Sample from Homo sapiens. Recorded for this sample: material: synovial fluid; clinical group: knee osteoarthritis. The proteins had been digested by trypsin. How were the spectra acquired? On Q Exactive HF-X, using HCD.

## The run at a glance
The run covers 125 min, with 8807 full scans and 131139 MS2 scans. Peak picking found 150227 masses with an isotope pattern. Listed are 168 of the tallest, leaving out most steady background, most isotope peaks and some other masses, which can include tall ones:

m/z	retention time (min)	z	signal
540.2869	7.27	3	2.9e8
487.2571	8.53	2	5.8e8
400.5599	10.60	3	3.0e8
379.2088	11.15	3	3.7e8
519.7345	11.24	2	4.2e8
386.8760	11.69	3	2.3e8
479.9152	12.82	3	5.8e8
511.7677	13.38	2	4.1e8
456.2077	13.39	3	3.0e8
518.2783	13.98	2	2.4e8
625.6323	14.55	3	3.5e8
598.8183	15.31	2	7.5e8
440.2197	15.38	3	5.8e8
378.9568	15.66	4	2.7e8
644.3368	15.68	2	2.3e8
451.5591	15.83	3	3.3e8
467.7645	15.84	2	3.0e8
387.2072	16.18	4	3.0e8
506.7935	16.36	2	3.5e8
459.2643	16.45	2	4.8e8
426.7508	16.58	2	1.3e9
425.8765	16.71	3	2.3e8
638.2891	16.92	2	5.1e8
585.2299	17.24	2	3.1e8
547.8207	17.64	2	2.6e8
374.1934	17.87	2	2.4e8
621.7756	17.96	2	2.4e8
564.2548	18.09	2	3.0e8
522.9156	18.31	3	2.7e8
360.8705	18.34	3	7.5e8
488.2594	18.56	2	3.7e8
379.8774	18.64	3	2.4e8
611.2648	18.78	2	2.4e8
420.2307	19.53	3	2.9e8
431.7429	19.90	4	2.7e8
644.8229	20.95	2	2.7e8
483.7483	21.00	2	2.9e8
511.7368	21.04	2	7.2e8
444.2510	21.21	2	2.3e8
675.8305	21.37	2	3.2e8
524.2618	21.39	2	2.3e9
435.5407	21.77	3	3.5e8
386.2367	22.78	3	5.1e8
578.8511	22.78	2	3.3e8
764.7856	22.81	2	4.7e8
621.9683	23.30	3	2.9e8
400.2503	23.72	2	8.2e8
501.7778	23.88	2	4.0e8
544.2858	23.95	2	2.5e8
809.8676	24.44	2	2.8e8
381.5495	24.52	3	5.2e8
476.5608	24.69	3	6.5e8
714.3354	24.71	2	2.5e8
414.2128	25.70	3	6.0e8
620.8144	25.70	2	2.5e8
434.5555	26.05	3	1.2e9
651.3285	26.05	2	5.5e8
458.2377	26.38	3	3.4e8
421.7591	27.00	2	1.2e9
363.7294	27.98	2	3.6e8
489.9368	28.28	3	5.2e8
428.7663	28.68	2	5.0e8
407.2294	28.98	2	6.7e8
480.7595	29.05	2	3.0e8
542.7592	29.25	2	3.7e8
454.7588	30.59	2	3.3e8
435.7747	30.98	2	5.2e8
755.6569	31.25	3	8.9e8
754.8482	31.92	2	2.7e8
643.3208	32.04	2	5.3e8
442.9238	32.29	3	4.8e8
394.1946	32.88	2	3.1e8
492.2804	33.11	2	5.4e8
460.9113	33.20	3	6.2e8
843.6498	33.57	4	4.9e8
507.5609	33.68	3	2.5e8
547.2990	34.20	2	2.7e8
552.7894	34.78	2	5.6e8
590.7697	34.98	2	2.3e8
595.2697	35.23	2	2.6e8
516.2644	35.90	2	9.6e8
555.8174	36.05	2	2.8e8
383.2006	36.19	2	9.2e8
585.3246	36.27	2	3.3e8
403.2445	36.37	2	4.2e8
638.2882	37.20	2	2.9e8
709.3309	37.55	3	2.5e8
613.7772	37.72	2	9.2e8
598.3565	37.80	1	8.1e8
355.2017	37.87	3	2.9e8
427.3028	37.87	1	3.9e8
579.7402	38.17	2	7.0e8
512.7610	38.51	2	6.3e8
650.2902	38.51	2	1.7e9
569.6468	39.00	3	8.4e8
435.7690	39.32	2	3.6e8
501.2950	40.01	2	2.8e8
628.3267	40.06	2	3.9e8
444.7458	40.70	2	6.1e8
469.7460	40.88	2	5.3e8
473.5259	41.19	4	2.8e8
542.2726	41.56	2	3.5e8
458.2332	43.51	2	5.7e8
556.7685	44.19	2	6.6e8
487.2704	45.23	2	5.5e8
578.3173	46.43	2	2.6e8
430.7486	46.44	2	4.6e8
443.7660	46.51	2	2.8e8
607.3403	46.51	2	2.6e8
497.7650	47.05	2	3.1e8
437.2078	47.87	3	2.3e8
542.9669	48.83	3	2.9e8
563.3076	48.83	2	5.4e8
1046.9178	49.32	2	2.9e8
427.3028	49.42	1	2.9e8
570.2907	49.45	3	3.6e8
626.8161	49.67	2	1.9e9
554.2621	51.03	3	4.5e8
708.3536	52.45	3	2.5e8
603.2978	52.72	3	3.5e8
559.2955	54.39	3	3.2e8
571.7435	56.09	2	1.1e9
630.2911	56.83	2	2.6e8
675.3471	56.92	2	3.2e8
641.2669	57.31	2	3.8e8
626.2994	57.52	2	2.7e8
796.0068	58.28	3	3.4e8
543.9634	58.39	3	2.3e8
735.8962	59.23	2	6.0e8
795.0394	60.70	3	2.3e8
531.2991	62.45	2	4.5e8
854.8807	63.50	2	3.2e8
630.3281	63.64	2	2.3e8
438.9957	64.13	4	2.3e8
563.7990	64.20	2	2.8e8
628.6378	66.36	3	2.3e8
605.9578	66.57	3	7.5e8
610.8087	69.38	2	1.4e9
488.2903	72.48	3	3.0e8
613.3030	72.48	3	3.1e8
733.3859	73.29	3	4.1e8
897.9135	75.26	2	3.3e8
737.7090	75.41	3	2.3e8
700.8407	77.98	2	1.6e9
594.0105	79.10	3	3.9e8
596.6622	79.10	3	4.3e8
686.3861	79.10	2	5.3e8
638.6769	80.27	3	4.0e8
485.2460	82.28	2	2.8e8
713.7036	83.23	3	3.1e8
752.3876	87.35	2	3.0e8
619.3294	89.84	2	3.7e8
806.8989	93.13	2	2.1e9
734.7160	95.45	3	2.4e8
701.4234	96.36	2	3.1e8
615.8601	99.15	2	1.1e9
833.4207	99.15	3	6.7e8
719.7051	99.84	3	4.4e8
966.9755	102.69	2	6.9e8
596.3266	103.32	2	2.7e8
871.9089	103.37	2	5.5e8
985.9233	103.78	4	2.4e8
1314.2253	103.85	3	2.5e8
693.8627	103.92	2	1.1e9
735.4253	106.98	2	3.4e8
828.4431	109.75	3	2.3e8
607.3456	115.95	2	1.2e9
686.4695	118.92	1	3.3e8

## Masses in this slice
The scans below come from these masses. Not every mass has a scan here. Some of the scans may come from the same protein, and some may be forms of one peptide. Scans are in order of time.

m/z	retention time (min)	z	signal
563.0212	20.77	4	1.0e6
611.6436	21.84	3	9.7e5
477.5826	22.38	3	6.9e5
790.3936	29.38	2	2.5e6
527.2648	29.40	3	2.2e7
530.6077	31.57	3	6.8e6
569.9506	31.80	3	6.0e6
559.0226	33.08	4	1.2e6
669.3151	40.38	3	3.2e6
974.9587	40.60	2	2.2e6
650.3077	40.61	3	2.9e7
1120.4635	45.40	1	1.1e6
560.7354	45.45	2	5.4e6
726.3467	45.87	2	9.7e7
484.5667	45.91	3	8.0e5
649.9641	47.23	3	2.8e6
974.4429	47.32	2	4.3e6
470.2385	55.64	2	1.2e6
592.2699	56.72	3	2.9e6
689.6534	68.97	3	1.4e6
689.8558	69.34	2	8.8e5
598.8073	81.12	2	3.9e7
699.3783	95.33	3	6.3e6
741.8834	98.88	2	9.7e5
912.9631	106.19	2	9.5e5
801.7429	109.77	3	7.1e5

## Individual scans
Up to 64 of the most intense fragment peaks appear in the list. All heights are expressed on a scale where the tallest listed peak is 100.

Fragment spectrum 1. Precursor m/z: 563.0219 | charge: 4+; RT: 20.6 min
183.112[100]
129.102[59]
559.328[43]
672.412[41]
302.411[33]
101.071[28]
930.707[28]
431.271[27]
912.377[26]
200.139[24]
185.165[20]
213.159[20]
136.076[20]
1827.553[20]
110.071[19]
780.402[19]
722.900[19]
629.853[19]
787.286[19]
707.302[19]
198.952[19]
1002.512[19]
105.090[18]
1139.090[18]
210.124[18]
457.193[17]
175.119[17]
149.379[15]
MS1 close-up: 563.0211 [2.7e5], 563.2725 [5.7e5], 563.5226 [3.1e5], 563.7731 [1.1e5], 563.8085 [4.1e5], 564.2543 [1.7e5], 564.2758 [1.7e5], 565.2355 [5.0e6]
Fragment matches: 175.12 = y(1) +R, 431.27 = y(3) +K[+57.0215]A, 559.33 = y(4) +Q, 672.41 = y(5) +L, 629.85 = y(10) 2+, 722.90 = y(11) 2+ +W, 780.40 = y(12) 2+ +D, 210.12 = b(2)-H2O, 787.29 = b(7)-H2O, 101.07 = a(1), 200.14 = a(2)
ID: QVEGM[+15.9949]EDWKQDSQLQK[+57.0215]AR
Certainty: toss-up, 40%
Protein: Zinc-alpha-2-glycoprotein (AZGP1, P25311), if the peptide is right

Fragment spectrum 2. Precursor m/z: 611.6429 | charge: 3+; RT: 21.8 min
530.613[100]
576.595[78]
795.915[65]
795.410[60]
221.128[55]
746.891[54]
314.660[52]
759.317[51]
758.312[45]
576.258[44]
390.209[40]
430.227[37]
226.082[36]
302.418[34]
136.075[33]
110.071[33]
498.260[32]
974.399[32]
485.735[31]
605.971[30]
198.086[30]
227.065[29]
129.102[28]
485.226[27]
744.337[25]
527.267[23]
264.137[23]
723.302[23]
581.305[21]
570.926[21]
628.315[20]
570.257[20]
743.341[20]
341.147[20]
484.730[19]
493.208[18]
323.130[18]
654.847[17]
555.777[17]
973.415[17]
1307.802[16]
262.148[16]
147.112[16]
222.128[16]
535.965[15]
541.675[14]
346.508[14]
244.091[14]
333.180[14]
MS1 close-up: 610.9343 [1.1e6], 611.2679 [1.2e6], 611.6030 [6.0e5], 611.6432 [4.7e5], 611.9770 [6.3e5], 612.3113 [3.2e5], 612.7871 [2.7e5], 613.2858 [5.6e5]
Fragment matches: 147.11 = y(1) +K, 333.18 = y(3) +GE, 430.23 = y(4) +P, 555.78 = y(10) 2+, 654.85 = y(12) 2+ +VV, 746.89 = y(14) 2+ +PS, 498.26 = y(14) 3+, 795.41 = y(15) 2+ +P, 530.61 = y(15) 3+, 244.09 = b(2) +QD, 341.15 = b(3) +P, 129.10 = y(1)-H2O, 226.08 = b(2)-H2O, 227.07 = b(2)-NH3, 323.13 = b(3)-H2O, 605.97 = precursor-NH3 3+, 110.07 = H immonium, 795.92 = y(15) 2+ M+1
ID: QDPPSVVVTSH[+57.0215]QAPGEK
Certainty: long shot, 35%
Protein: Zinc-alpha-2-glycoprotein (AZGP1, P25311), if the peptide is right

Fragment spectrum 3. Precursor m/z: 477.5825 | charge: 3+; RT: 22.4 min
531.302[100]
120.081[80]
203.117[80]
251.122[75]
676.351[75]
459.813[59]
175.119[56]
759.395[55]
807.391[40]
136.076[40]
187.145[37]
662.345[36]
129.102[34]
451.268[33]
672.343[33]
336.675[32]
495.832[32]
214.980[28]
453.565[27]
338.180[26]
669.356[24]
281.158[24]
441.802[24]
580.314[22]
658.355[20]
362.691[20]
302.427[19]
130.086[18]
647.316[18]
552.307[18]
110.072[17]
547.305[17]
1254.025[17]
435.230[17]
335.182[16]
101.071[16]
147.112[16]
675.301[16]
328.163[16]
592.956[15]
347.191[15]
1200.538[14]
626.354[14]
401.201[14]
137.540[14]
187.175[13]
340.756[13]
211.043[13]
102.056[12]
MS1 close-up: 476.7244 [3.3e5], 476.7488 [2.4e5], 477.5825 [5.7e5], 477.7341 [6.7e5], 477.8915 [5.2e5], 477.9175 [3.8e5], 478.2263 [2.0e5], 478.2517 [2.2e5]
Fragment matches: 175.12 = y(1) +R, 531.30 = y(4) +GLW, 662.35 = y(5) +M, 759.40 = y(6) +P, 658.36 = y(10) 2+, 672.34 = b(5), 336.68 = b(5) 2+, 328.16 = b(5)-NH3 2+, 101.07 = Q immonium
ID: DRK[+57.0215]SQPMGLWR
Certainty: likely, 70%
Protein: Zinc-alpha-2-glycoprotein (AZGP1, P25311), if the peptide is right

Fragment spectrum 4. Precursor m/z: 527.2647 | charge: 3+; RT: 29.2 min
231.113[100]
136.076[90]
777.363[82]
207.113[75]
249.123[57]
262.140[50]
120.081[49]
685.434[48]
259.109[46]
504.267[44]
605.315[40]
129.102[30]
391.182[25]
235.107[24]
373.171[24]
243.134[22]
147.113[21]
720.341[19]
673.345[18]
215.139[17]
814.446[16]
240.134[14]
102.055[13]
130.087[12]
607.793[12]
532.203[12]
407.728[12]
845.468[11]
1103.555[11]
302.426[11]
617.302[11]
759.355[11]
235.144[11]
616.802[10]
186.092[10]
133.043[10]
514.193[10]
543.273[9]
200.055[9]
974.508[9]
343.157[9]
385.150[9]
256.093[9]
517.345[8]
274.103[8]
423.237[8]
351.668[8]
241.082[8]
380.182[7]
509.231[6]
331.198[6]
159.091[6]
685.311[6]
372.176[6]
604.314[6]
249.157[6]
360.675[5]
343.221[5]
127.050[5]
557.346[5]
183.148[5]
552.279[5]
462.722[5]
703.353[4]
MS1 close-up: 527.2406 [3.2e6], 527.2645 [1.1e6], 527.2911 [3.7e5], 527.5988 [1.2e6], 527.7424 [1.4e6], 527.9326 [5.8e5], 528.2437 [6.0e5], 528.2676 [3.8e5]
Fragment matches: 147.11 = y(1) +K, 517.35 = y(4) +TLR, 685.43 = y(6) +PA, 343.22 = y(6) 2+, 845.47 = y(7) +C[+57.0215], 423.24 = y(7) 2+, 974.51 = y(8) +E, 1103.56 = y(9) +E, 552.28 = y(9) 2+, 616.80 = y(10) 2+ +E, 673.35 = y(11) 2+ +L, 235.11 = b(2) +AY, 129.10 = y(1)-H2O, 130.09 = y(1)-NH3, 543.27 = y(9)-H2O 2+, 607.79 = y(10)-H2O 2+, 207.11 = a(2), 372.18 = internal-LEE, 102.06 = E immonium, 133.04 = C(cam) immonium, 136.08 = Y immonium, 617.30 = y(10) 2+ M+1
ID: AYLEEEC[+57.0215]PATLRK
Certainty: near certain, 99%
Protein: Zinc-alpha-2-glycoprotein (AZGP1, P25311)

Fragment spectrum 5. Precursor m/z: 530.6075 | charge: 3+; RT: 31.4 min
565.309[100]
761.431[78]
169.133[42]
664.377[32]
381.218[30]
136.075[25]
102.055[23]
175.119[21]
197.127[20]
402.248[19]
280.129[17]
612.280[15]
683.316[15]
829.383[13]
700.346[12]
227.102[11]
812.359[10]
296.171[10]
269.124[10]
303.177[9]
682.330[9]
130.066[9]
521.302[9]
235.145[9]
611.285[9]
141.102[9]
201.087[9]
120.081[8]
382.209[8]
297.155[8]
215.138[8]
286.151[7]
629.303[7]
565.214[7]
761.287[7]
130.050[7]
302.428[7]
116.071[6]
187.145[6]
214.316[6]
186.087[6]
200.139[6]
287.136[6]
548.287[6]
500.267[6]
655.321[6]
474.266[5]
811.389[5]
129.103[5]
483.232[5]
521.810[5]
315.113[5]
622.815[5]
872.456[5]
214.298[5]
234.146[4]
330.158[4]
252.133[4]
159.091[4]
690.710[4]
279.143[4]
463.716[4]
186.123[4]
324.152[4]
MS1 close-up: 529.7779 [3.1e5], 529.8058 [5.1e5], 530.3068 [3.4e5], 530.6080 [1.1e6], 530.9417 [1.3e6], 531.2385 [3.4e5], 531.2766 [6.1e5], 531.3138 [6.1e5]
Fragment matches: 175.12 = y(1) +R, 303.18 = y(2) +Q, 402.25 = y(3) +V, 565.31 = y(4) +Y, 664.38 = y(5) +V, 761.43 = y(6) +P, 381.22 = y(6) 2+, 186.09 = b(1) +[+57.0215]-Q, 629.30 = b(4) +KWE, 700.35 = b(5) +A, 829.38 = b(6) +E, 463.72 = b(7) 2+ +P, 286.15 = y(2)-NH3, 548.29 = y(4)-NH3, 872.46 = y(7)-H2O, 296.17 = b(2)-H2O, 297.16 = b(2)-NH3, 483.23 = b(3)-NH3, 612.28 = b(4)-NH3, 682.33 = b(5)-H2O, 683.32 = b(5)-NH3, 812.36 = b(6)-NH3, 169.13 = internal-PV-CO, 197.13 = internal-PV, 201.09 = internal-EA, 227.10 = internal-EP, 102.06 = E immonium, 136.08 = Y immonium, 159.09 = W immonium
ID: [+57.0215]-QKWEAEPVYVQR
Certainty: toss-up, 55%
Other candidates: QK[+57.0215]WEAEPVYVQR (long shot, 30%)
The fragments leave the site open.
Protein: Zinc-alpha-2-glycoprotein (AZGP1, P25311)

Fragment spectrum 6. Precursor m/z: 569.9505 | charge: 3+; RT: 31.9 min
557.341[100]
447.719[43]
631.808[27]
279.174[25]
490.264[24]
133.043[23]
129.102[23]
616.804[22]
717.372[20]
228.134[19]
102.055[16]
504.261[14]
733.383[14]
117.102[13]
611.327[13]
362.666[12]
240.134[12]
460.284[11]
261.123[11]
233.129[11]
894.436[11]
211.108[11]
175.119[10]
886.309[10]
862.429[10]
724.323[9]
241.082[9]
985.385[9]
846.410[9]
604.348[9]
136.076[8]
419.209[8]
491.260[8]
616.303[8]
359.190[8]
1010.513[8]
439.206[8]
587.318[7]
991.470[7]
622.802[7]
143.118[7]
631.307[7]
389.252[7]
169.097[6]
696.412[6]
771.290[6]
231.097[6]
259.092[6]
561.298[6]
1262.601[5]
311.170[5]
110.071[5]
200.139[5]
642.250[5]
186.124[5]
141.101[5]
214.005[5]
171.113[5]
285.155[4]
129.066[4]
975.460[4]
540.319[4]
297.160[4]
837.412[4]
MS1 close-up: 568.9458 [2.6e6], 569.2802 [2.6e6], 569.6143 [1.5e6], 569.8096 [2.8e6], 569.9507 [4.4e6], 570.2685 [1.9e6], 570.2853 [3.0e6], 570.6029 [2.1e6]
Fragment matches: 175.12 = y(1) +R, 389.25 = y(3) +TL, 460.28 = y(4) +A, 557.34 = y(5) +P, 279.17 = y(5) 2+, 717.37 = y(6) +C[+57.0215], 359.19 = y(6) 2+, 846.41 = y(7) +E, 975.46 = y(8) +E, 491.26 = b(4), 604.35 = b(5) +L, 733.38 = b(6) +E, 862.43 = b(7) +E, 991.47 = b(8) +E, 186.12 = y(3)-H2O 2+, 540.32 = y(5)-NH3, 240.13 = b(2)-NH3, 311.17 = b(3)-NH3, 587.32 = b(5)-NH3, 102.06 = E immonium, 133.04 = C(cam) immonium, 136.08 = Y immonium
ID: AK[+57.0215]AYLEEEC[+57.0215]PATLR
Certainty: toss-up, 60%
Other candidates: [+57.0215]-AKAYLEEEC[+57.0215]PATLR (long shot, 10%)
The fragments leave the site open.
Protein: Zinc-alpha-2-glycoprotein (AZGP1, P25311), if the peptide is right

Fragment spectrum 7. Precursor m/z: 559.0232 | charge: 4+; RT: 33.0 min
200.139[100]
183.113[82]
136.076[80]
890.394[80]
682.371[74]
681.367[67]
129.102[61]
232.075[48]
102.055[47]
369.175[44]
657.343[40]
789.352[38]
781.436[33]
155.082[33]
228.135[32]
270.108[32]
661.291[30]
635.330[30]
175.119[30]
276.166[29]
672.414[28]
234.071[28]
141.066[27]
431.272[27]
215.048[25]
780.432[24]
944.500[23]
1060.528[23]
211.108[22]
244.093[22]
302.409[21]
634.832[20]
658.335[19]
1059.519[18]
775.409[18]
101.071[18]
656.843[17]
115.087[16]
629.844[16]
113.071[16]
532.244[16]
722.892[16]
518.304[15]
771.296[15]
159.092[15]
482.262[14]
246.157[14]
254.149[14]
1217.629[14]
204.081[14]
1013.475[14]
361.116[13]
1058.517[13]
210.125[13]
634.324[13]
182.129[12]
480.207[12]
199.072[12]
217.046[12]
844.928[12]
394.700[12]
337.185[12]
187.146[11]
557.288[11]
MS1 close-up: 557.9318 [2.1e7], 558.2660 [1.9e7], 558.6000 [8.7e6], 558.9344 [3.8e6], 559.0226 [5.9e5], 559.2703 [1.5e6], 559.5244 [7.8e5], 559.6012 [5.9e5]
Fragment matches: 175.12 = y(1) +R, 246.16 = y(2) +A, 431.27 = y(3) +K[+57.0215], 672.41 = y(5) +LQ, 629.84 = y(10) 2+, 722.89 = y(11) 2+ +W, 482.26 = y(11) 3+, 844.93 = y(13) 2+ +ED, 228.14 = b(2) +QV, 557.29 = y(9)-NH3 2+, 210.13 = b(2)-H2O, 211.11 = b(2)-NH3, 771.30 = b(7)-H2O, 101.07 = a(1), 200.14 = a(2), 102.06 = E immonium, 159.09 = W immonium
ID: QVEGMEDWKQDSQLQK[+57.0215]AR
Certainty: toss-up, 40%
Protein: Zinc-alpha-2-glycoprotein (AZGP1, P25311), if the peptide is right

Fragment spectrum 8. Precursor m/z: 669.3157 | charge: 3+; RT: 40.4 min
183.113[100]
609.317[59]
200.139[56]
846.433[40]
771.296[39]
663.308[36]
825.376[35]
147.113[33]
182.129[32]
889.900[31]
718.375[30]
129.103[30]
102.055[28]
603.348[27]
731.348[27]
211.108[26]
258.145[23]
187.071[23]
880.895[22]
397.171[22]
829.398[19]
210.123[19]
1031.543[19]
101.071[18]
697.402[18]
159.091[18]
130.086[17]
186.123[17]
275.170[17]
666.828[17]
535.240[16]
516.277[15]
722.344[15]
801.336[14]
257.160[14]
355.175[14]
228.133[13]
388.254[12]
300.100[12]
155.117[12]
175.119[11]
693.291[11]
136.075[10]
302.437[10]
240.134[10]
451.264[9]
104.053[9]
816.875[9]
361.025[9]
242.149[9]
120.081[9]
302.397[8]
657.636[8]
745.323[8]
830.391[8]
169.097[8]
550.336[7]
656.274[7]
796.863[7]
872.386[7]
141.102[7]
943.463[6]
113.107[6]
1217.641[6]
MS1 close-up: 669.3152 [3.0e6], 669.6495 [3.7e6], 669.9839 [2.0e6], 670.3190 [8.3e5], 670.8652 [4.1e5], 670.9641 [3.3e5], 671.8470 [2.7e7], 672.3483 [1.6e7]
Fragment matches: 147.11 = y(1) +K, 275.17 = y(2) +Q, 388.25 = y(3) +L, 603.35 = y(5) +SQ, 718.38 = y(6) +D, 846.43 = y(7) +Q, 1031.54 = y(8) +K[+57.0215], 516.28 = y(8) 2+, 1217.64 = y(9) +W, 609.32 = y(9) 2+, 666.83 = y(10) 2+ +D, 731.35 = y(11) 2+ +E, 796.86 = y(12) 2+ +M, 825.38 = y(13) 2+ +G, 889.90 = y(14) 2+ +E, 228.13 = b(2) +QV, 129.10 = y(1)-H2O, 130.09 = y(1)-NH3, 257.16 = y(2)-H2O, 258.15 = y(2)-NH3, 829.40 = y(7)-NH3, 722.34 = y(11)-H2O 2+, 816.88 = y(13)-NH3 2+, 880.90 = y(14)-H2O 2+, 210.12 = b(2)-H2O, 211.11 = b(2)-NH3, 397.17 = b(4)-NH3, 656.27 = b(6)-H2O, 771.30 = b(7)-H2O, 693.29 = b(11)-H2O 2+, 801.34 = b(13)-NH3 2+, 101.07 = a(1), 200.14 = a(2), 663.31 = precursor-H2O 3+, 187.07 = internal-EG, 242.15 = internal-QL, 102.06 = E immonium, 104.05 = M immonium, 159.09 = W immonium
ID: QVEGMEDWK[+57.0215]QDSQLQK
Certainty: very likely, 90%
Protein: Zinc-alpha-2-glycoprotein (AZGP1, P25311)

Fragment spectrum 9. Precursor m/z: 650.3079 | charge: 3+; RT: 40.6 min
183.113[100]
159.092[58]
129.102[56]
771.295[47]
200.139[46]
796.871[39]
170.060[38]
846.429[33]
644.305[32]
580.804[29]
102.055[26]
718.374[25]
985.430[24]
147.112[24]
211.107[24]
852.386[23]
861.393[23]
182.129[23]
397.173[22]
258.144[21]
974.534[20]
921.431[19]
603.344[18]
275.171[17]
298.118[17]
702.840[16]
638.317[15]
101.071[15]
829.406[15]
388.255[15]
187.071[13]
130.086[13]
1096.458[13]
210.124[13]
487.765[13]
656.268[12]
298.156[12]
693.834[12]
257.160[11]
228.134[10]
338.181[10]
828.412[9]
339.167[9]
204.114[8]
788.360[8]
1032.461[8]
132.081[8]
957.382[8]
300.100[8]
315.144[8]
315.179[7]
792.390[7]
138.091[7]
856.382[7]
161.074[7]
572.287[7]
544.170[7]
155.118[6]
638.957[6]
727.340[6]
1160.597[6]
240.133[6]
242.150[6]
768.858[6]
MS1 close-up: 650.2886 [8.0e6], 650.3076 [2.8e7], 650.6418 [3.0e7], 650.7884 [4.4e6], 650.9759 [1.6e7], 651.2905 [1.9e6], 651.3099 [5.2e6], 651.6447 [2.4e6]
Against scan 8, this peptide measures about 57.02 Da lighter. Recurring here: scan 8's b(2), y(1), y(2), y(3), y(5), y(6) and y(7). Shifted by that mass, divided by the ion's charge: scan 8's y(8) 2+ to 487.77, y(9) to 1160.60, y(9) 2+ to 580.80, y(10) 2+ to 638.32, y(11) 2+ to 702.84.
Fragment matches: 147.11 = y(1) +K, 275.17 = y(2) +Q, 138.09 = y(2) 2+, 388.26 = y(3) +L, 603.34 = y(5) +SQ, 718.37 = y(6) +D, 846.43 = y(7) +Q, 487.77 = y(8) 2+ +K, 1160.60 = y(9) +W, 580.80 = y(9) 2+, 638.32 = y(10) 2+ +D, 702.84 = y(11) 2+ +E, 796.87 = y(13) 2+ +GM, 861.39 = y(14) 2+ +E, 228.13 = b(2) +QV, 129.10 = y(1)-H2O, 130.09 = y(1)-NH3, 257.16 = y(2)-H2O, 258.14 = y(2)-NH3, 828.41 = y(7)-H2O, 829.41 = y(7)-NH3, 572.29 = y(9)-NH3 2+, 693.83 = y(11)-H2O 2+, 788.36 = y(13)-NH3 2+, 852.39 = y(14)-H2O 2+, 210.12 = b(2)-H2O, 211.11 = b(2)-NH3, 339.17 = b(3)-H2O, 397.17 = b(4)-NH3, 656.27 = b(6)-H2O, 771.30 = b(7)-H2O, 957.38 = b(8)-H2O, 101.07 = a(1), 200.14 = a(2), 644.31 = precursor-H2O 3+, 187.07 = internal-EG, 242.15 = internal-QL, 315.18 = internal-WK, 102.06 = E immonium, 159.09 = W immonium
ID: QVEGMEDWKQDSQLQK
Certainty: near certain, 99%
Protein: Zinc-alpha-2-glycoprotein (AZGP1, P25311)

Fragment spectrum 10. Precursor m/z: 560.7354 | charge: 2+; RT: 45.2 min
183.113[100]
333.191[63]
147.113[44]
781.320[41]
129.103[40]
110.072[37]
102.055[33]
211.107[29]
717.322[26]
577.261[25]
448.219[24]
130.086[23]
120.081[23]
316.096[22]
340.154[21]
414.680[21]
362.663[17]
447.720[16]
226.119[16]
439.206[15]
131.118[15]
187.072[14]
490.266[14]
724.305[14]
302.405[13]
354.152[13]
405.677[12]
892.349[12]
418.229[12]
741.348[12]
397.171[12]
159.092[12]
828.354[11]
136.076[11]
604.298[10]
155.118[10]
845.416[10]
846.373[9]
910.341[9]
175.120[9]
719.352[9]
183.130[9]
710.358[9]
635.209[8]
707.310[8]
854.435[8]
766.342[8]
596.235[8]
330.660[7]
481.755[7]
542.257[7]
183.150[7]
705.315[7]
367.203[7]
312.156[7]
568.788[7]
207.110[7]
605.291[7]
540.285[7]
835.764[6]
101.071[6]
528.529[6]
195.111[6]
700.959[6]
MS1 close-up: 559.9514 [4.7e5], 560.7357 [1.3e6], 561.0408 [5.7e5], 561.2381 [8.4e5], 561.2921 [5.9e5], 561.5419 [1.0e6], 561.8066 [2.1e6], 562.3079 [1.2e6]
Fragment matches: 147.11 = y(1) +K, 333.19 = y(2) +W, 448.22 = y(3) +D, 577.26 = y(4) +E, 724.31 = y(5) +M[+15.9949], 781.32 = y(6) +G, 211.11 = b(2) +[-17.0265]-QV, 340.15 = b(3) +E, 397.17 = b(4) +G, 129.10 = y(1)-H2O, 130.09 = y(1)-NH3, 717.32 = y(6)-CH4SO, 892.35 = y(7)-H2O, 183.11 = a(2), 312.16 = a(3), 187.07 = internal-EG, 101.07 = Q immonium, 102.06 = E immonium, 159.09 = W immonium
ID: [-17.0265]-QVEGM[+15.9949]EDWK
Certainty: near certain, 99%
Protein: Zinc-alpha-2-glycoprotein (AZGP1, P25311)

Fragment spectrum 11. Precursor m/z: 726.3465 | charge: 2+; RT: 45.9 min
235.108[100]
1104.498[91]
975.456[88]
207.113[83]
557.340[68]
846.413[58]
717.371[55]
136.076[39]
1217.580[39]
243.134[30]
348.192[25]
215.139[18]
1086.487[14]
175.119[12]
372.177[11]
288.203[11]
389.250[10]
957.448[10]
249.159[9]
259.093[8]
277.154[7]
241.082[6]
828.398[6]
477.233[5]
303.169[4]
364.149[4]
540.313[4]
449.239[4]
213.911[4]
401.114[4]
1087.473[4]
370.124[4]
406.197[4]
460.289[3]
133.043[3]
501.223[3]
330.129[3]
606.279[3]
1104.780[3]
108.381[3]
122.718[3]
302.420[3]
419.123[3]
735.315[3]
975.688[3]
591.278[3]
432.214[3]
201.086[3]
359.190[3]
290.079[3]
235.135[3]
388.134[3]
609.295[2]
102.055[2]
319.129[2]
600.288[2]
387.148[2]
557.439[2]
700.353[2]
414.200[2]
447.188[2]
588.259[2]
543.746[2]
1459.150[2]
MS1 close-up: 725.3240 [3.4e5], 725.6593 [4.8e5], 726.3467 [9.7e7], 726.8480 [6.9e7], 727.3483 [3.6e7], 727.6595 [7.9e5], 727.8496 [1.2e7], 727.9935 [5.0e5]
Against scan 4, this peptide measures about 128.09 Da lighter. Shared peaks include scan 4's b(2). Shifted by that mass, divided by the ion's charge: that scan's y(4) to 389.25 (y(3) here), y(6) to 557.34 (y(5) here), y(7) to 717.37 (y(6) here), y(7) 2+ to 359.19 (y(6) 2+ here), y(8) to 846.41 (y(7) here).
Fragment matches: 175.12 = y(1) +R, 288.20 = y(2) +L, 389.25 = y(3) +T, 460.29 = y(4) +A, 557.34 = y(5) +P, 717.37 = y(6) +C[+57.0215], 359.19 = y(6) 2+, 846.41 = y(7) +E, 975.46 = y(8) +E, 1104.50 = y(9) +E, 1217.58 = y(10) +L, 609.30 = y(10) 2+, 235.11 = b(2) +AY, 348.19 = b(3) +L, 477.23 = b(4) +E, 606.28 = b(5) +E, 735.32 = b(6) +E, 540.31 = y(5)-NH3, 828.40 = y(7)-H2O, 957.45 = y(8)-H2O, 1086.49 = y(9)-H2O, 1087.47 = y(9)-NH3, 543.75 = y(9)-H2O 2+, 600.29 = y(10)-H2O 2+, 207.11 = a(2), 449.24 = a(4), 215.14 = internal-TL, 241.08 = internal-EE-H2O, 243.13 = internal-LE, 249.16 = internal-YL-CO, 259.09 = internal-EE, 277.15 = internal-YL, 290.08 = internal-EC[+57.0215], 370.12 = internal-EEE-H2O, 372.18 = internal-LEE, 388.13 = internal-EEE, 401.11 = internal-EEC[+57.0215]-H2O, 406.20 = internal-YLE, 419.12 = internal-EEC[+57.0215], 102.06 = E immonium, 133.04 = C(cam) immonium, 136.08 = Y immonium
ID: AYLEEEC[+57.0215]PATLR
Certainty: near certain, 99%
Protein: Zinc-alpha-2-glycoprotein (AZGP1, P25311)

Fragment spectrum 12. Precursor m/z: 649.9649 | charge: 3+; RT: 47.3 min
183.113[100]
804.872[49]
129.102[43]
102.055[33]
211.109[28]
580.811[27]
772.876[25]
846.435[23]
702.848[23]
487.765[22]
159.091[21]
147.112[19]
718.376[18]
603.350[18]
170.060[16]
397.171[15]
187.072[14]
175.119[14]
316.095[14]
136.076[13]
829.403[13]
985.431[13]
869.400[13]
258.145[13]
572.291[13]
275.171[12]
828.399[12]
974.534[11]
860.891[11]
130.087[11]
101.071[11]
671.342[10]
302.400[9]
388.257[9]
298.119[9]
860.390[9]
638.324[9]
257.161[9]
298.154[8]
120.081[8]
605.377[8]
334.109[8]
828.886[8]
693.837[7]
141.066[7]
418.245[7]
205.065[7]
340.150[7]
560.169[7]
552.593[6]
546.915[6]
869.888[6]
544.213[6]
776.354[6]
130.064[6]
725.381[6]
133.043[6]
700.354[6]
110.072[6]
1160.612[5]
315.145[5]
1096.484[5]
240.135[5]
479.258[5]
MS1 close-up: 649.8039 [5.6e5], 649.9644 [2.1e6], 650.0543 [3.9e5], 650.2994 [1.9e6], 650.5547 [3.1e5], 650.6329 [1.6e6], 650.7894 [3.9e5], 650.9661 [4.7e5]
Relative to scan 10, this peptide measures about 827.42 Da heavier. Recurring here: scan 10's b(2), b(3), b(4) and y(1). Shifted by that mass: that scan's y(2) to 1160.61 (y(9) here).
Fragment matches: 147.11 = y(1) +K, 275.17 = y(2) +Q, 388.26 = y(3) +L, 603.35 = y(5) +SQ, 718.38 = y(6) +D, 846.44 = y(7) +Q, 974.53 = y(8) +K, 487.77 = y(8) 2+, 1160.61 = y(9) +W, 580.81 = y(9) 2+, 638.32 = y(10) 2+ +D, 702.85 = y(11) 2+ +E, 776.35 = y(12) 2+ +M[+15.9949], 804.87 = y(13) 2+ +G, 869.40 = y(14) 2+ +E, 211.11 = b(2) +[-17.0265]-QV, 340.15 = b(3) +E, 397.17 = b(4) +G, 544.21 = b(5) +M[+15.9949], 129.10 = y(1)-H2O, 130.09 = y(1)-NH3, 257.16 = y(2)-H2O, 258.15 = y(2)-NH3, 700.35 = y(6)-H2O, 829.40 = y(7)-NH3, 479.26 = y(8)-NH3 2+, 572.29 = y(9)-NH3 2+, 693.84 = y(11)-H2O 2+, 772.88 = y(13)-CH4SO 2+, 860.39 = y(14)-H2O 2+, 860.89 = y(14)-NH3 2+, 183.11 = a(2), 187.07 = internal-EG, 205.07 = internal-GM[+15.9949], 316.10 = internal-EGM[+15.9949]-H2O, 334.11 = internal-EGM[+15.9949], 101.07 = Q immonium, 102.06 = E immonium, 159.09 = W immonium
ID: [-17.0265]-QVEGM[+15.9949]EDWKQDSQLQK
Certainty: near certain, 99%
Protein: Zinc-alpha-2-glycoprotein (AZGP1, P25311)

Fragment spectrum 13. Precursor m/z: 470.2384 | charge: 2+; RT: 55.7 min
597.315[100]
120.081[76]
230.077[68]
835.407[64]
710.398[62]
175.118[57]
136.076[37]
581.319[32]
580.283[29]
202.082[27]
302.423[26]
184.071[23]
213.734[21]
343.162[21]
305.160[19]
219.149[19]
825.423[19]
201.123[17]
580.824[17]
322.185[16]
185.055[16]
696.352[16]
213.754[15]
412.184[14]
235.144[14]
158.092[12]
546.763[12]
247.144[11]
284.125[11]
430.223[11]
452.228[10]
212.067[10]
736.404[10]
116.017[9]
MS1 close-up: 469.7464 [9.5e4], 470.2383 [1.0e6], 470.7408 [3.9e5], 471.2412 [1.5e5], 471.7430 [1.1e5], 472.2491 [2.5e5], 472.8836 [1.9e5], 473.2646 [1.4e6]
Fragment matches: 175.12 = y(1) +R, 322.19 = y(2) +F, 597.32 = y(4) +QF, 710.40 = y(5) +L, 825.42 = y(6) +D, 230.08 = b(2) +ND, 343.16 = b(3) +L, 158.09 = y(1)-NH3, 305.16 = y(2)-NH3, 452.23 = y(3)-NH3, 580.28 = y(4)-NH3, 212.07 = b(2)-H2O, 202.08 = a(2), 120.08 = F immonium
ID: NDLQFFR
Certainty: near certain, 98%
Protein: Zinc-alpha-2-glycoprotein (AZGP1, P25311)

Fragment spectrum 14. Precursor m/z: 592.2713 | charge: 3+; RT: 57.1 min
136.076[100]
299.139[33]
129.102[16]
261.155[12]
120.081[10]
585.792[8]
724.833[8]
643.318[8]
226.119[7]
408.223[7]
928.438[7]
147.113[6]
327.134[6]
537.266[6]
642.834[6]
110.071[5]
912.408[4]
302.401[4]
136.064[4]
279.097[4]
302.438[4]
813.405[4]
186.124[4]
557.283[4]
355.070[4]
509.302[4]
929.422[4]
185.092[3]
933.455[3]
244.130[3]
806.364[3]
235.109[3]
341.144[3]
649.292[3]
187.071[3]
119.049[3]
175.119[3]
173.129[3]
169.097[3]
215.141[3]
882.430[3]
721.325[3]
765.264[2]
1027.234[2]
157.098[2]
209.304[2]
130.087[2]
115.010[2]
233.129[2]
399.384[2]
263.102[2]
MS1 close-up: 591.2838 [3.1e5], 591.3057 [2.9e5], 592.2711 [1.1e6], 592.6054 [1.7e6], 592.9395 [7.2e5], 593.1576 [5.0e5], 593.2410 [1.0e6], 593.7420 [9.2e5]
Fragment matches: 147.11 = y(1) +K, 261.16 = y(2) +N, 408.22 = y(3) +F, 537.27 = y(4) +E, 813.41 = y(6) +YI, 928.44 = y(7) +D, 557.28 = y(8) 2+ +K[+57.0215], 585.79 = y(9) 2+ +G, 643.32 = y(10) 2+ +D, 724.83 = y(11) 2+ +Y, 806.36 = y(12) 2+ +Y, 327.13 = b(2) +YY, 129.10 = y(1)-H2O, 130.09 = y(1)-NH3, 244.13 = y(2)-NH3, 299.14 = a(2), 279.10 = internal-YD, 120.08 = F immonium, 136.08 = Y immonium
ID: YYYDGK[+57.0215]DYIEFNK
Certainty: likely, 75%
Protein: Zinc-alpha-2-glycoprotein (AZGP1, P25311), if the peptide is right

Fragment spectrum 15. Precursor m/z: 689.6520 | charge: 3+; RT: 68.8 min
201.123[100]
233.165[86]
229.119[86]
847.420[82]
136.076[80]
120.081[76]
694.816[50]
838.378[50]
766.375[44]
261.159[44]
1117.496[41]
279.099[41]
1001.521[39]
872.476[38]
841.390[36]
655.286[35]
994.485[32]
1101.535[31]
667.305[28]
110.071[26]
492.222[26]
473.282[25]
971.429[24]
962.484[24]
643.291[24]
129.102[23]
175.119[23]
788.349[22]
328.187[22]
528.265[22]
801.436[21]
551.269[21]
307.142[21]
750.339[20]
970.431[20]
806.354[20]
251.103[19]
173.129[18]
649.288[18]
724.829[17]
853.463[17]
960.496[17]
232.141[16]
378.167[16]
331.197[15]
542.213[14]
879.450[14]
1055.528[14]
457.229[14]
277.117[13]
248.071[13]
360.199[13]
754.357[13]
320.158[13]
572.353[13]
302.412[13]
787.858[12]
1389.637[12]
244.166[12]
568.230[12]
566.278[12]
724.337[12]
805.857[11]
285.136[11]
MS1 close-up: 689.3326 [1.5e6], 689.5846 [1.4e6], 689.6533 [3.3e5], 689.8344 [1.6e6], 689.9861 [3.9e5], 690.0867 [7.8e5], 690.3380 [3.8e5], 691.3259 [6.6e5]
Fragment matches: 175.12 = y(1) +R, 232.14 = y(2) +G, 360.20 = y(3) +Q, 473.28 = y(4) +L, 572.35 = y(5) +V, 853.46 = y(8) +GSH, 1055.53 = y(10) +SN[+0.9840], 528.27 = y(10) 2+, 724.34 = y(13) 2+ +YND, 805.86 = y(14) 2+ +Y, 229.12 = b(2) +DI, 328.19 = b(3) +V, 457.23 = b(4) +E, 201.12 = a(2), 110.07 = H immonium, 136.08 = Y immonium, 806.35 = y(14) 2+ M+1
ID: DIVEYYNDSN[+0.9840]GSHVLQGR
Certainty: very likely, 95%
Protein: Zinc-alpha-2-glycoprotein (AZGP1, P25311)

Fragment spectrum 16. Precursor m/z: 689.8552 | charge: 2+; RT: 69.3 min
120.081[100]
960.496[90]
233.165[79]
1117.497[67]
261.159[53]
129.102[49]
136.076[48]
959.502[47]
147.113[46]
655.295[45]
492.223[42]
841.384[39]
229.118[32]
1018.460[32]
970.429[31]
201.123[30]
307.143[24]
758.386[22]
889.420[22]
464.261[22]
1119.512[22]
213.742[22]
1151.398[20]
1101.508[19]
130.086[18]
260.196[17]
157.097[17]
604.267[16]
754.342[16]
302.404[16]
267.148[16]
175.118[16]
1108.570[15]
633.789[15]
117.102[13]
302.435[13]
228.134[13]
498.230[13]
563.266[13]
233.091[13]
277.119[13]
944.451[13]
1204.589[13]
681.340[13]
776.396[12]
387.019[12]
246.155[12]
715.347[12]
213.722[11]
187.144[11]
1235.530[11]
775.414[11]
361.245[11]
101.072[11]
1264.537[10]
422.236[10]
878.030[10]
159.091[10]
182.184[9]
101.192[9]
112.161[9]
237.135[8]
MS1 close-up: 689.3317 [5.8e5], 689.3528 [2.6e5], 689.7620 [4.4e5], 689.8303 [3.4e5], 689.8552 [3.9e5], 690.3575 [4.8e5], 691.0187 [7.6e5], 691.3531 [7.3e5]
Fragment matches: 147.11 = y(1) +K, 260.20 = y(2) +L, 361.25 = y(3) +T, 498.23 = b(4), 758.39 = b(6) +IF, 889.42 = b(7) +M, 1018.46 = b(8) +E, 1119.51 = b(9) +T, 129.10 = y(1)-H2O, 130.09 = y(1)-NH3, 237.14 = b(2)-NH3, 1101.51 = b(9)-H2O, 681.34 = precursor-NH3 2+, 120.08 = F immonium
ID: [+26.0157]-AREDIFMETLK
Certainty: toss-up, 40%
Protein: Zinc-alpha-2-glycoprotein (AZGP1, P25311), if the peptide is right

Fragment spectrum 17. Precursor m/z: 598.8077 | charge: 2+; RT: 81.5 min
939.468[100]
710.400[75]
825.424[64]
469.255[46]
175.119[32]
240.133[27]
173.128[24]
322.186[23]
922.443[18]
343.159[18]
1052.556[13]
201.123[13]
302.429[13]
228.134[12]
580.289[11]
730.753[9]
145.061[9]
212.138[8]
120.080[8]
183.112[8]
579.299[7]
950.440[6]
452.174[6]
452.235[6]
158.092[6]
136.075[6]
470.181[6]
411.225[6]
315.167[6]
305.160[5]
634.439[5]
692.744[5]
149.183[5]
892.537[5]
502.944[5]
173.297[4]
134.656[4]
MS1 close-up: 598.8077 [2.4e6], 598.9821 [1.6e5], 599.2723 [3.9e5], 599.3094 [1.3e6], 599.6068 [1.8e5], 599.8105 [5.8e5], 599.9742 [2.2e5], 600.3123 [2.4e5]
Against scan 13, the neutral mass is about 257.14 Da heavier. Shared peaks include scan 13's y(1), y(2), y(5) and y(6).
Fragment matches: 175.12 = y(1) +R, 322.19 = y(2) +F, 469.26 = y(3) +F, 710.40 = y(5) +LQ, 825.42 = y(6) +D, 939.47 = y(7) +N, 1052.56 = y(8) +L, 145.06 = b(2) +GS, 158.09 = y(1)-NH3, 305.16 = y(2)-NH3, 452.24 = y(3)-NH3, 579.30 = y(4)-H2O, 580.29 = y(4)-NH3, 922.44 = y(7)-NH3, 240.13 = b(3)-H2O, 173.13 = internal-SL-CO, 183.11 = internal-SL-H2O, 201.12 = internal-SL, 228.13 = internal-LN, 315.17 = internal-SLN, 343.16 = internal-LND, 120.08 = F immonium
ID: GSLNDLQFFR
Certainty: near certain, 99%
Protein: Zinc-alpha-2-glycoprotein (AZGP1, P25311)

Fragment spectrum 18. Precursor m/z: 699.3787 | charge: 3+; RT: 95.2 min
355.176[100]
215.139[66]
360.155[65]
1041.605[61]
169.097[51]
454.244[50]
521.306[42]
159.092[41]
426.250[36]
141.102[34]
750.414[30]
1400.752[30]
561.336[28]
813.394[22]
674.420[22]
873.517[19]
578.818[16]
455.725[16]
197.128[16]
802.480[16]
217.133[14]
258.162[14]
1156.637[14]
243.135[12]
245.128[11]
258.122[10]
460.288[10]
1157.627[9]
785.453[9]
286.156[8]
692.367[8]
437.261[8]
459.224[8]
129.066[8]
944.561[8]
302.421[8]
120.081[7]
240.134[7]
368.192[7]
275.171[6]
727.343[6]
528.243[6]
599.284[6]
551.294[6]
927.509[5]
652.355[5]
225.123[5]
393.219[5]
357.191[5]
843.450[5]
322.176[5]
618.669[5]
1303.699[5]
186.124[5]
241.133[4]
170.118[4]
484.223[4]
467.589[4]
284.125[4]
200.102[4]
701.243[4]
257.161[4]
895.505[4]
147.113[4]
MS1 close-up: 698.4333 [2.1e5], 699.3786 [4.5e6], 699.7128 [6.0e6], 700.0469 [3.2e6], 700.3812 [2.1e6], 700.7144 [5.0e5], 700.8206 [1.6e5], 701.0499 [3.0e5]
Fragment matches: 147.11 = y(1) +K, 275.17 = y(2) +Q, 460.29 = y(3) +K[+57.0215], 561.34 = y(4) +T, 674.42 = y(5) +I, 802.48 = y(6) +Q, 873.52 = y(7) +A, 437.26 = y(7) 2+, 944.56 = y(8) +A, 1041.61 = y(9) +P, 521.31 = y(9) 2+, 1156.64 = y(10) +D, 578.82 = y(10) 2+, 1303.70 = y(11) +F, 652.36 = y(11) 2+, 1400.75 = y(12) +P, 750.41 = y(13) 2+ +V, 843.45 = y(14) 2+ +W, 618.67 = y(16) 3+ +PA, 243.14 = b(2) +EI, 257.16 = y(2)-H2O, 785.45 = y(6)-NH3, 692.37 = y(12)-NH3 2+, 225.12 = b(2)-H2O, 322.18 = b(3)-H2O, 215.14 = a(2), 141.10 = internal-PA-CO, 169.10 = internal-PA, 197.13 = internal-VP, 200.10 = internal-AQ, 217.13 = internal-PF-CO, 240.13 = internal-PAA, 245.13 = internal-PF, 258.12 = internal-AW, 258.16 = internal-WV-CO, 284.13 = internal-DPA, 286.16 = internal-WV, 355.18 = internal-PAW, 357.19 = internal-AWV, 360.16 = internal-PFD, 368.19 = internal-PAAQ, 454.24 = internal-PAWV, 459.22 = internal-VPFD, 528.24 = internal-PFDPA, 551.29 = internal-PAWVP, 599.28 = internal-PFDPAA, 120.08 = F immonium, 159.09 = W immonium
ID: EIPAWVPFDPAAQITK[+57.0215]QK
Certainty: very likely, 90%
Protein: Zinc-alpha-2-glycoprotein (AZGP1, P25311)

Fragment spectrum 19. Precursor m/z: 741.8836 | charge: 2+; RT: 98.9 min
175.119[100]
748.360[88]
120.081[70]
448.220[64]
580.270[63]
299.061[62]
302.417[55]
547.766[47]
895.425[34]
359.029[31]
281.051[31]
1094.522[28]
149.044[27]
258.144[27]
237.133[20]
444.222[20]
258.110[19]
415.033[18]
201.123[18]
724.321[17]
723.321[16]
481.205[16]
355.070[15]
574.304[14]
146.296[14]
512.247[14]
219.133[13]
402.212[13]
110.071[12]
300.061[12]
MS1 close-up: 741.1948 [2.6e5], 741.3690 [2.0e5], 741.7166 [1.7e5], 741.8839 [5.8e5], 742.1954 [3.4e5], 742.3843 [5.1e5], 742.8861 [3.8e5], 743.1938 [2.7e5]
Fragment matches: 219.13 = y(2) +SL, 237.13 = b(2) +HV, 481.21 = b(4) +ED, 580.27 = b(5) +V, 748.36 = b(7) +PA, 895.43 = b(8) +F, 448.22 = b(8) 2+, 512.25 = b(9) 2+ +Q, 1094.52 = b(10) +A, 547.77 = b(10) 2+, 201.12 = y(2)-H2O, 258.14 = y(3)-H2O, 444.22 = internal-PAFQ, 110.07 = H immonium, 120.08 = F immonium
ID: HVEDVPAFQALGSL
Certainty: near certain, 99%
Protein: Zinc-alpha-2-glycoprotein (AZGP1, P25311)

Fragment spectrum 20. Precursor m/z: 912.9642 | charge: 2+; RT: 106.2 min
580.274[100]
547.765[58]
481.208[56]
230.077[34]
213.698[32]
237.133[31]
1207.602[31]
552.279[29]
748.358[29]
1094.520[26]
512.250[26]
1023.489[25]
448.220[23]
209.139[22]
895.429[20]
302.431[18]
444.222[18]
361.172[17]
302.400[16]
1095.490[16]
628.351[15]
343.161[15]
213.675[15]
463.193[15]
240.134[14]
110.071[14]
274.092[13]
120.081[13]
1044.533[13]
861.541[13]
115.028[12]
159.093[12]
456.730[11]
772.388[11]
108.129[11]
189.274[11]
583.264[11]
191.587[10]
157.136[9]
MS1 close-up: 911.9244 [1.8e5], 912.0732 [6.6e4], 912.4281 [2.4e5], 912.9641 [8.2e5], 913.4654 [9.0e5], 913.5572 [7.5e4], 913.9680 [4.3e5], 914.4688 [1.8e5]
Compared with scan 19, the neutral mass is about 342.16 Da heavier. The peaks in common include scan 19's b(4), b(5), b(7), b(8), b(8) 2+, b(9) 2+, b(10) and b(10) 2+.
Fragment matches: 361.17 = y(3) +NDL, 237.13 = b(2) +HV, 481.21 = b(4) +ED, 580.27 = b(5) +V, 748.36 = b(7) +PA, 895.43 = b(8) +F, 448.22 = b(8) 2+, 1023.49 = b(9) +Q, 512.25 = b(9) 2+, 1094.52 = b(10) +A, 547.77 = b(10) 2+, 1207.60 = b(11) +L, 343.16 = y(3)-H2O, 463.19 = b(4)-H2O, 209.14 = a(2), 552.28 = a(5), 230.08 = internal-ND, 444.22 = internal-PAFQ, 110.07 = H immonium, 120.08 = F immonium
ID: HVEDVPAFQALGSLNDL
Certainty: near certain, 99%
Protein: Zinc-alpha-2-glycoprotein (AZGP1, P25311)

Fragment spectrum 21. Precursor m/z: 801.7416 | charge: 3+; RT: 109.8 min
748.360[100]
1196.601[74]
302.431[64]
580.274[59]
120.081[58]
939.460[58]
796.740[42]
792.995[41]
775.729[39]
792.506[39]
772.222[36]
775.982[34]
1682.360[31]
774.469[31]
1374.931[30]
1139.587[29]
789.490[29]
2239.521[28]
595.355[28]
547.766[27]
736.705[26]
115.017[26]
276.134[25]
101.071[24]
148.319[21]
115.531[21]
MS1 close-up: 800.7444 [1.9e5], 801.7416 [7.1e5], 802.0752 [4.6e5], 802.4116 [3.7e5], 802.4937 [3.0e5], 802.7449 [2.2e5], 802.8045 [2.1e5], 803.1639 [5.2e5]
Against scan 20, the neutral mass is about 578.29 Da heavier. Shared peaks include that scan's b(5), b(7) and b(10) 2+. Moved by the same mass: scan 20's y(3) to 939.46 (y(7) here).
Fragment matches: 939.46 = y(7), 1139.59 = y(9) +SL, 1196.60 = y(10) +G, 580.27 = b(5), 748.36 = b(7) +PA, 547.77 = b(10) 2+ +FQA, 101.07 = Q immonium, 120.08 = F immonium
ID: HVEDVPAFQALGSLNDLQFFR
Certainty: very likely, 90%
Protein: Zinc-alpha-2-glycoprotein (AZGP1, P25311)

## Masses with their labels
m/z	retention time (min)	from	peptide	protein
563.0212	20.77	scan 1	QVEGM[+15.9949]EDWKQDSQLQK[+57.0215]AR (only a guess)	AZGP1, if the peptide is right
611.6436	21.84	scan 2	QDPPSVVVTSH[+57.0215]QAPGEK (only a guess)	AZGP1, if the peptide is right
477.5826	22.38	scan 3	DRK[+57.0215]SQPMGLWR (uncertain)	AZGP1, if the peptide is right
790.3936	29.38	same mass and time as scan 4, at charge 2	AYLEEEC[+57.0215]PATLRK	AZGP1
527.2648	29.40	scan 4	AYLEEEC[+57.0215]PATLRK	AZGP1
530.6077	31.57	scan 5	[+57.0215]-QKWEAEPVYVQR (site uncertain)	AZGP1
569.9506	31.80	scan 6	AK[+57.0215]AYLEEEC[+57.0215]PATLR (uncertain)	AZGP1, if the peptide is right
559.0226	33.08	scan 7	QVEGMEDWKQDSQLQK[+57.0215]AR (only a guess)	AZGP1, if the peptide is right
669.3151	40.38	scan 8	QVEGMEDWK[+57.0215]QDSQLQK	AZGP1
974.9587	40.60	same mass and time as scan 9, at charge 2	QVEGMEDWKQDSQLQK	AZGP1
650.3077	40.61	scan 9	QVEGMEDWKQDSQLQK	AZGP1
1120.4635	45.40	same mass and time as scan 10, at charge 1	[-17.0265]-QVEGM[+15.9949]EDWK	AZGP1
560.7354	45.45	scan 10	[-17.0265]-QVEGM[+15.9949]EDWK	AZGP1
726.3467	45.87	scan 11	AYLEEEC[+57.0215]PATLR	AZGP1
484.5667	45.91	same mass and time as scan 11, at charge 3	AYLEEEC[+57.0215]PATLR	AZGP1
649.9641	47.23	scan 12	[-17.0265]-QVEGM[+15.9949]EDWKQDSQLQK	AZGP1
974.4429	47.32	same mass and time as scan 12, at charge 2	[-17.0265]-QVEGM[+15.9949]EDWKQDSQLQK	AZGP1
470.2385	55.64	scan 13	NDLQFFR	AZGP1
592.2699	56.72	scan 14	YYYDGK[+57.0215]DYIEFNK (uncertain)	AZGP1, if the peptide is right
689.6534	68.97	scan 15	DIVEYYNDSN[+0.9840]GSHVLQGR	AZGP1
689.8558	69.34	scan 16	[+26.0157]-AREDIFMETLK (only a guess)	AZGP1, if the peptide is right
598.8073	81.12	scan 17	GSLNDLQFFR	AZGP1
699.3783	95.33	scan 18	EIPAWVPFDPAAQITK[+57.0215]QK	AZGP1
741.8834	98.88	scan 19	HVEDVPAFQALGSL	AZGP1
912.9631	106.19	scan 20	HVEDVPAFQALGSLNDL	AZGP1
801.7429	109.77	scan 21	HVEDVPAFQALGSLNDLQFFR	AZGP1

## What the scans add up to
- Scans 4, 5, 8, 9, 10, 11, 12, 13, 15, 17, 18, 19, 20 and 21: 12 peptides of Zinc-alpha-2-glycoprotein (AZGP1, P25311). These scans cover residues 40-60, 76-91, 103-120, 150-177 and 180-192 of its 298 residues. Scans 1, 2, 3, 6, 7, 14 and 16 may belong here too.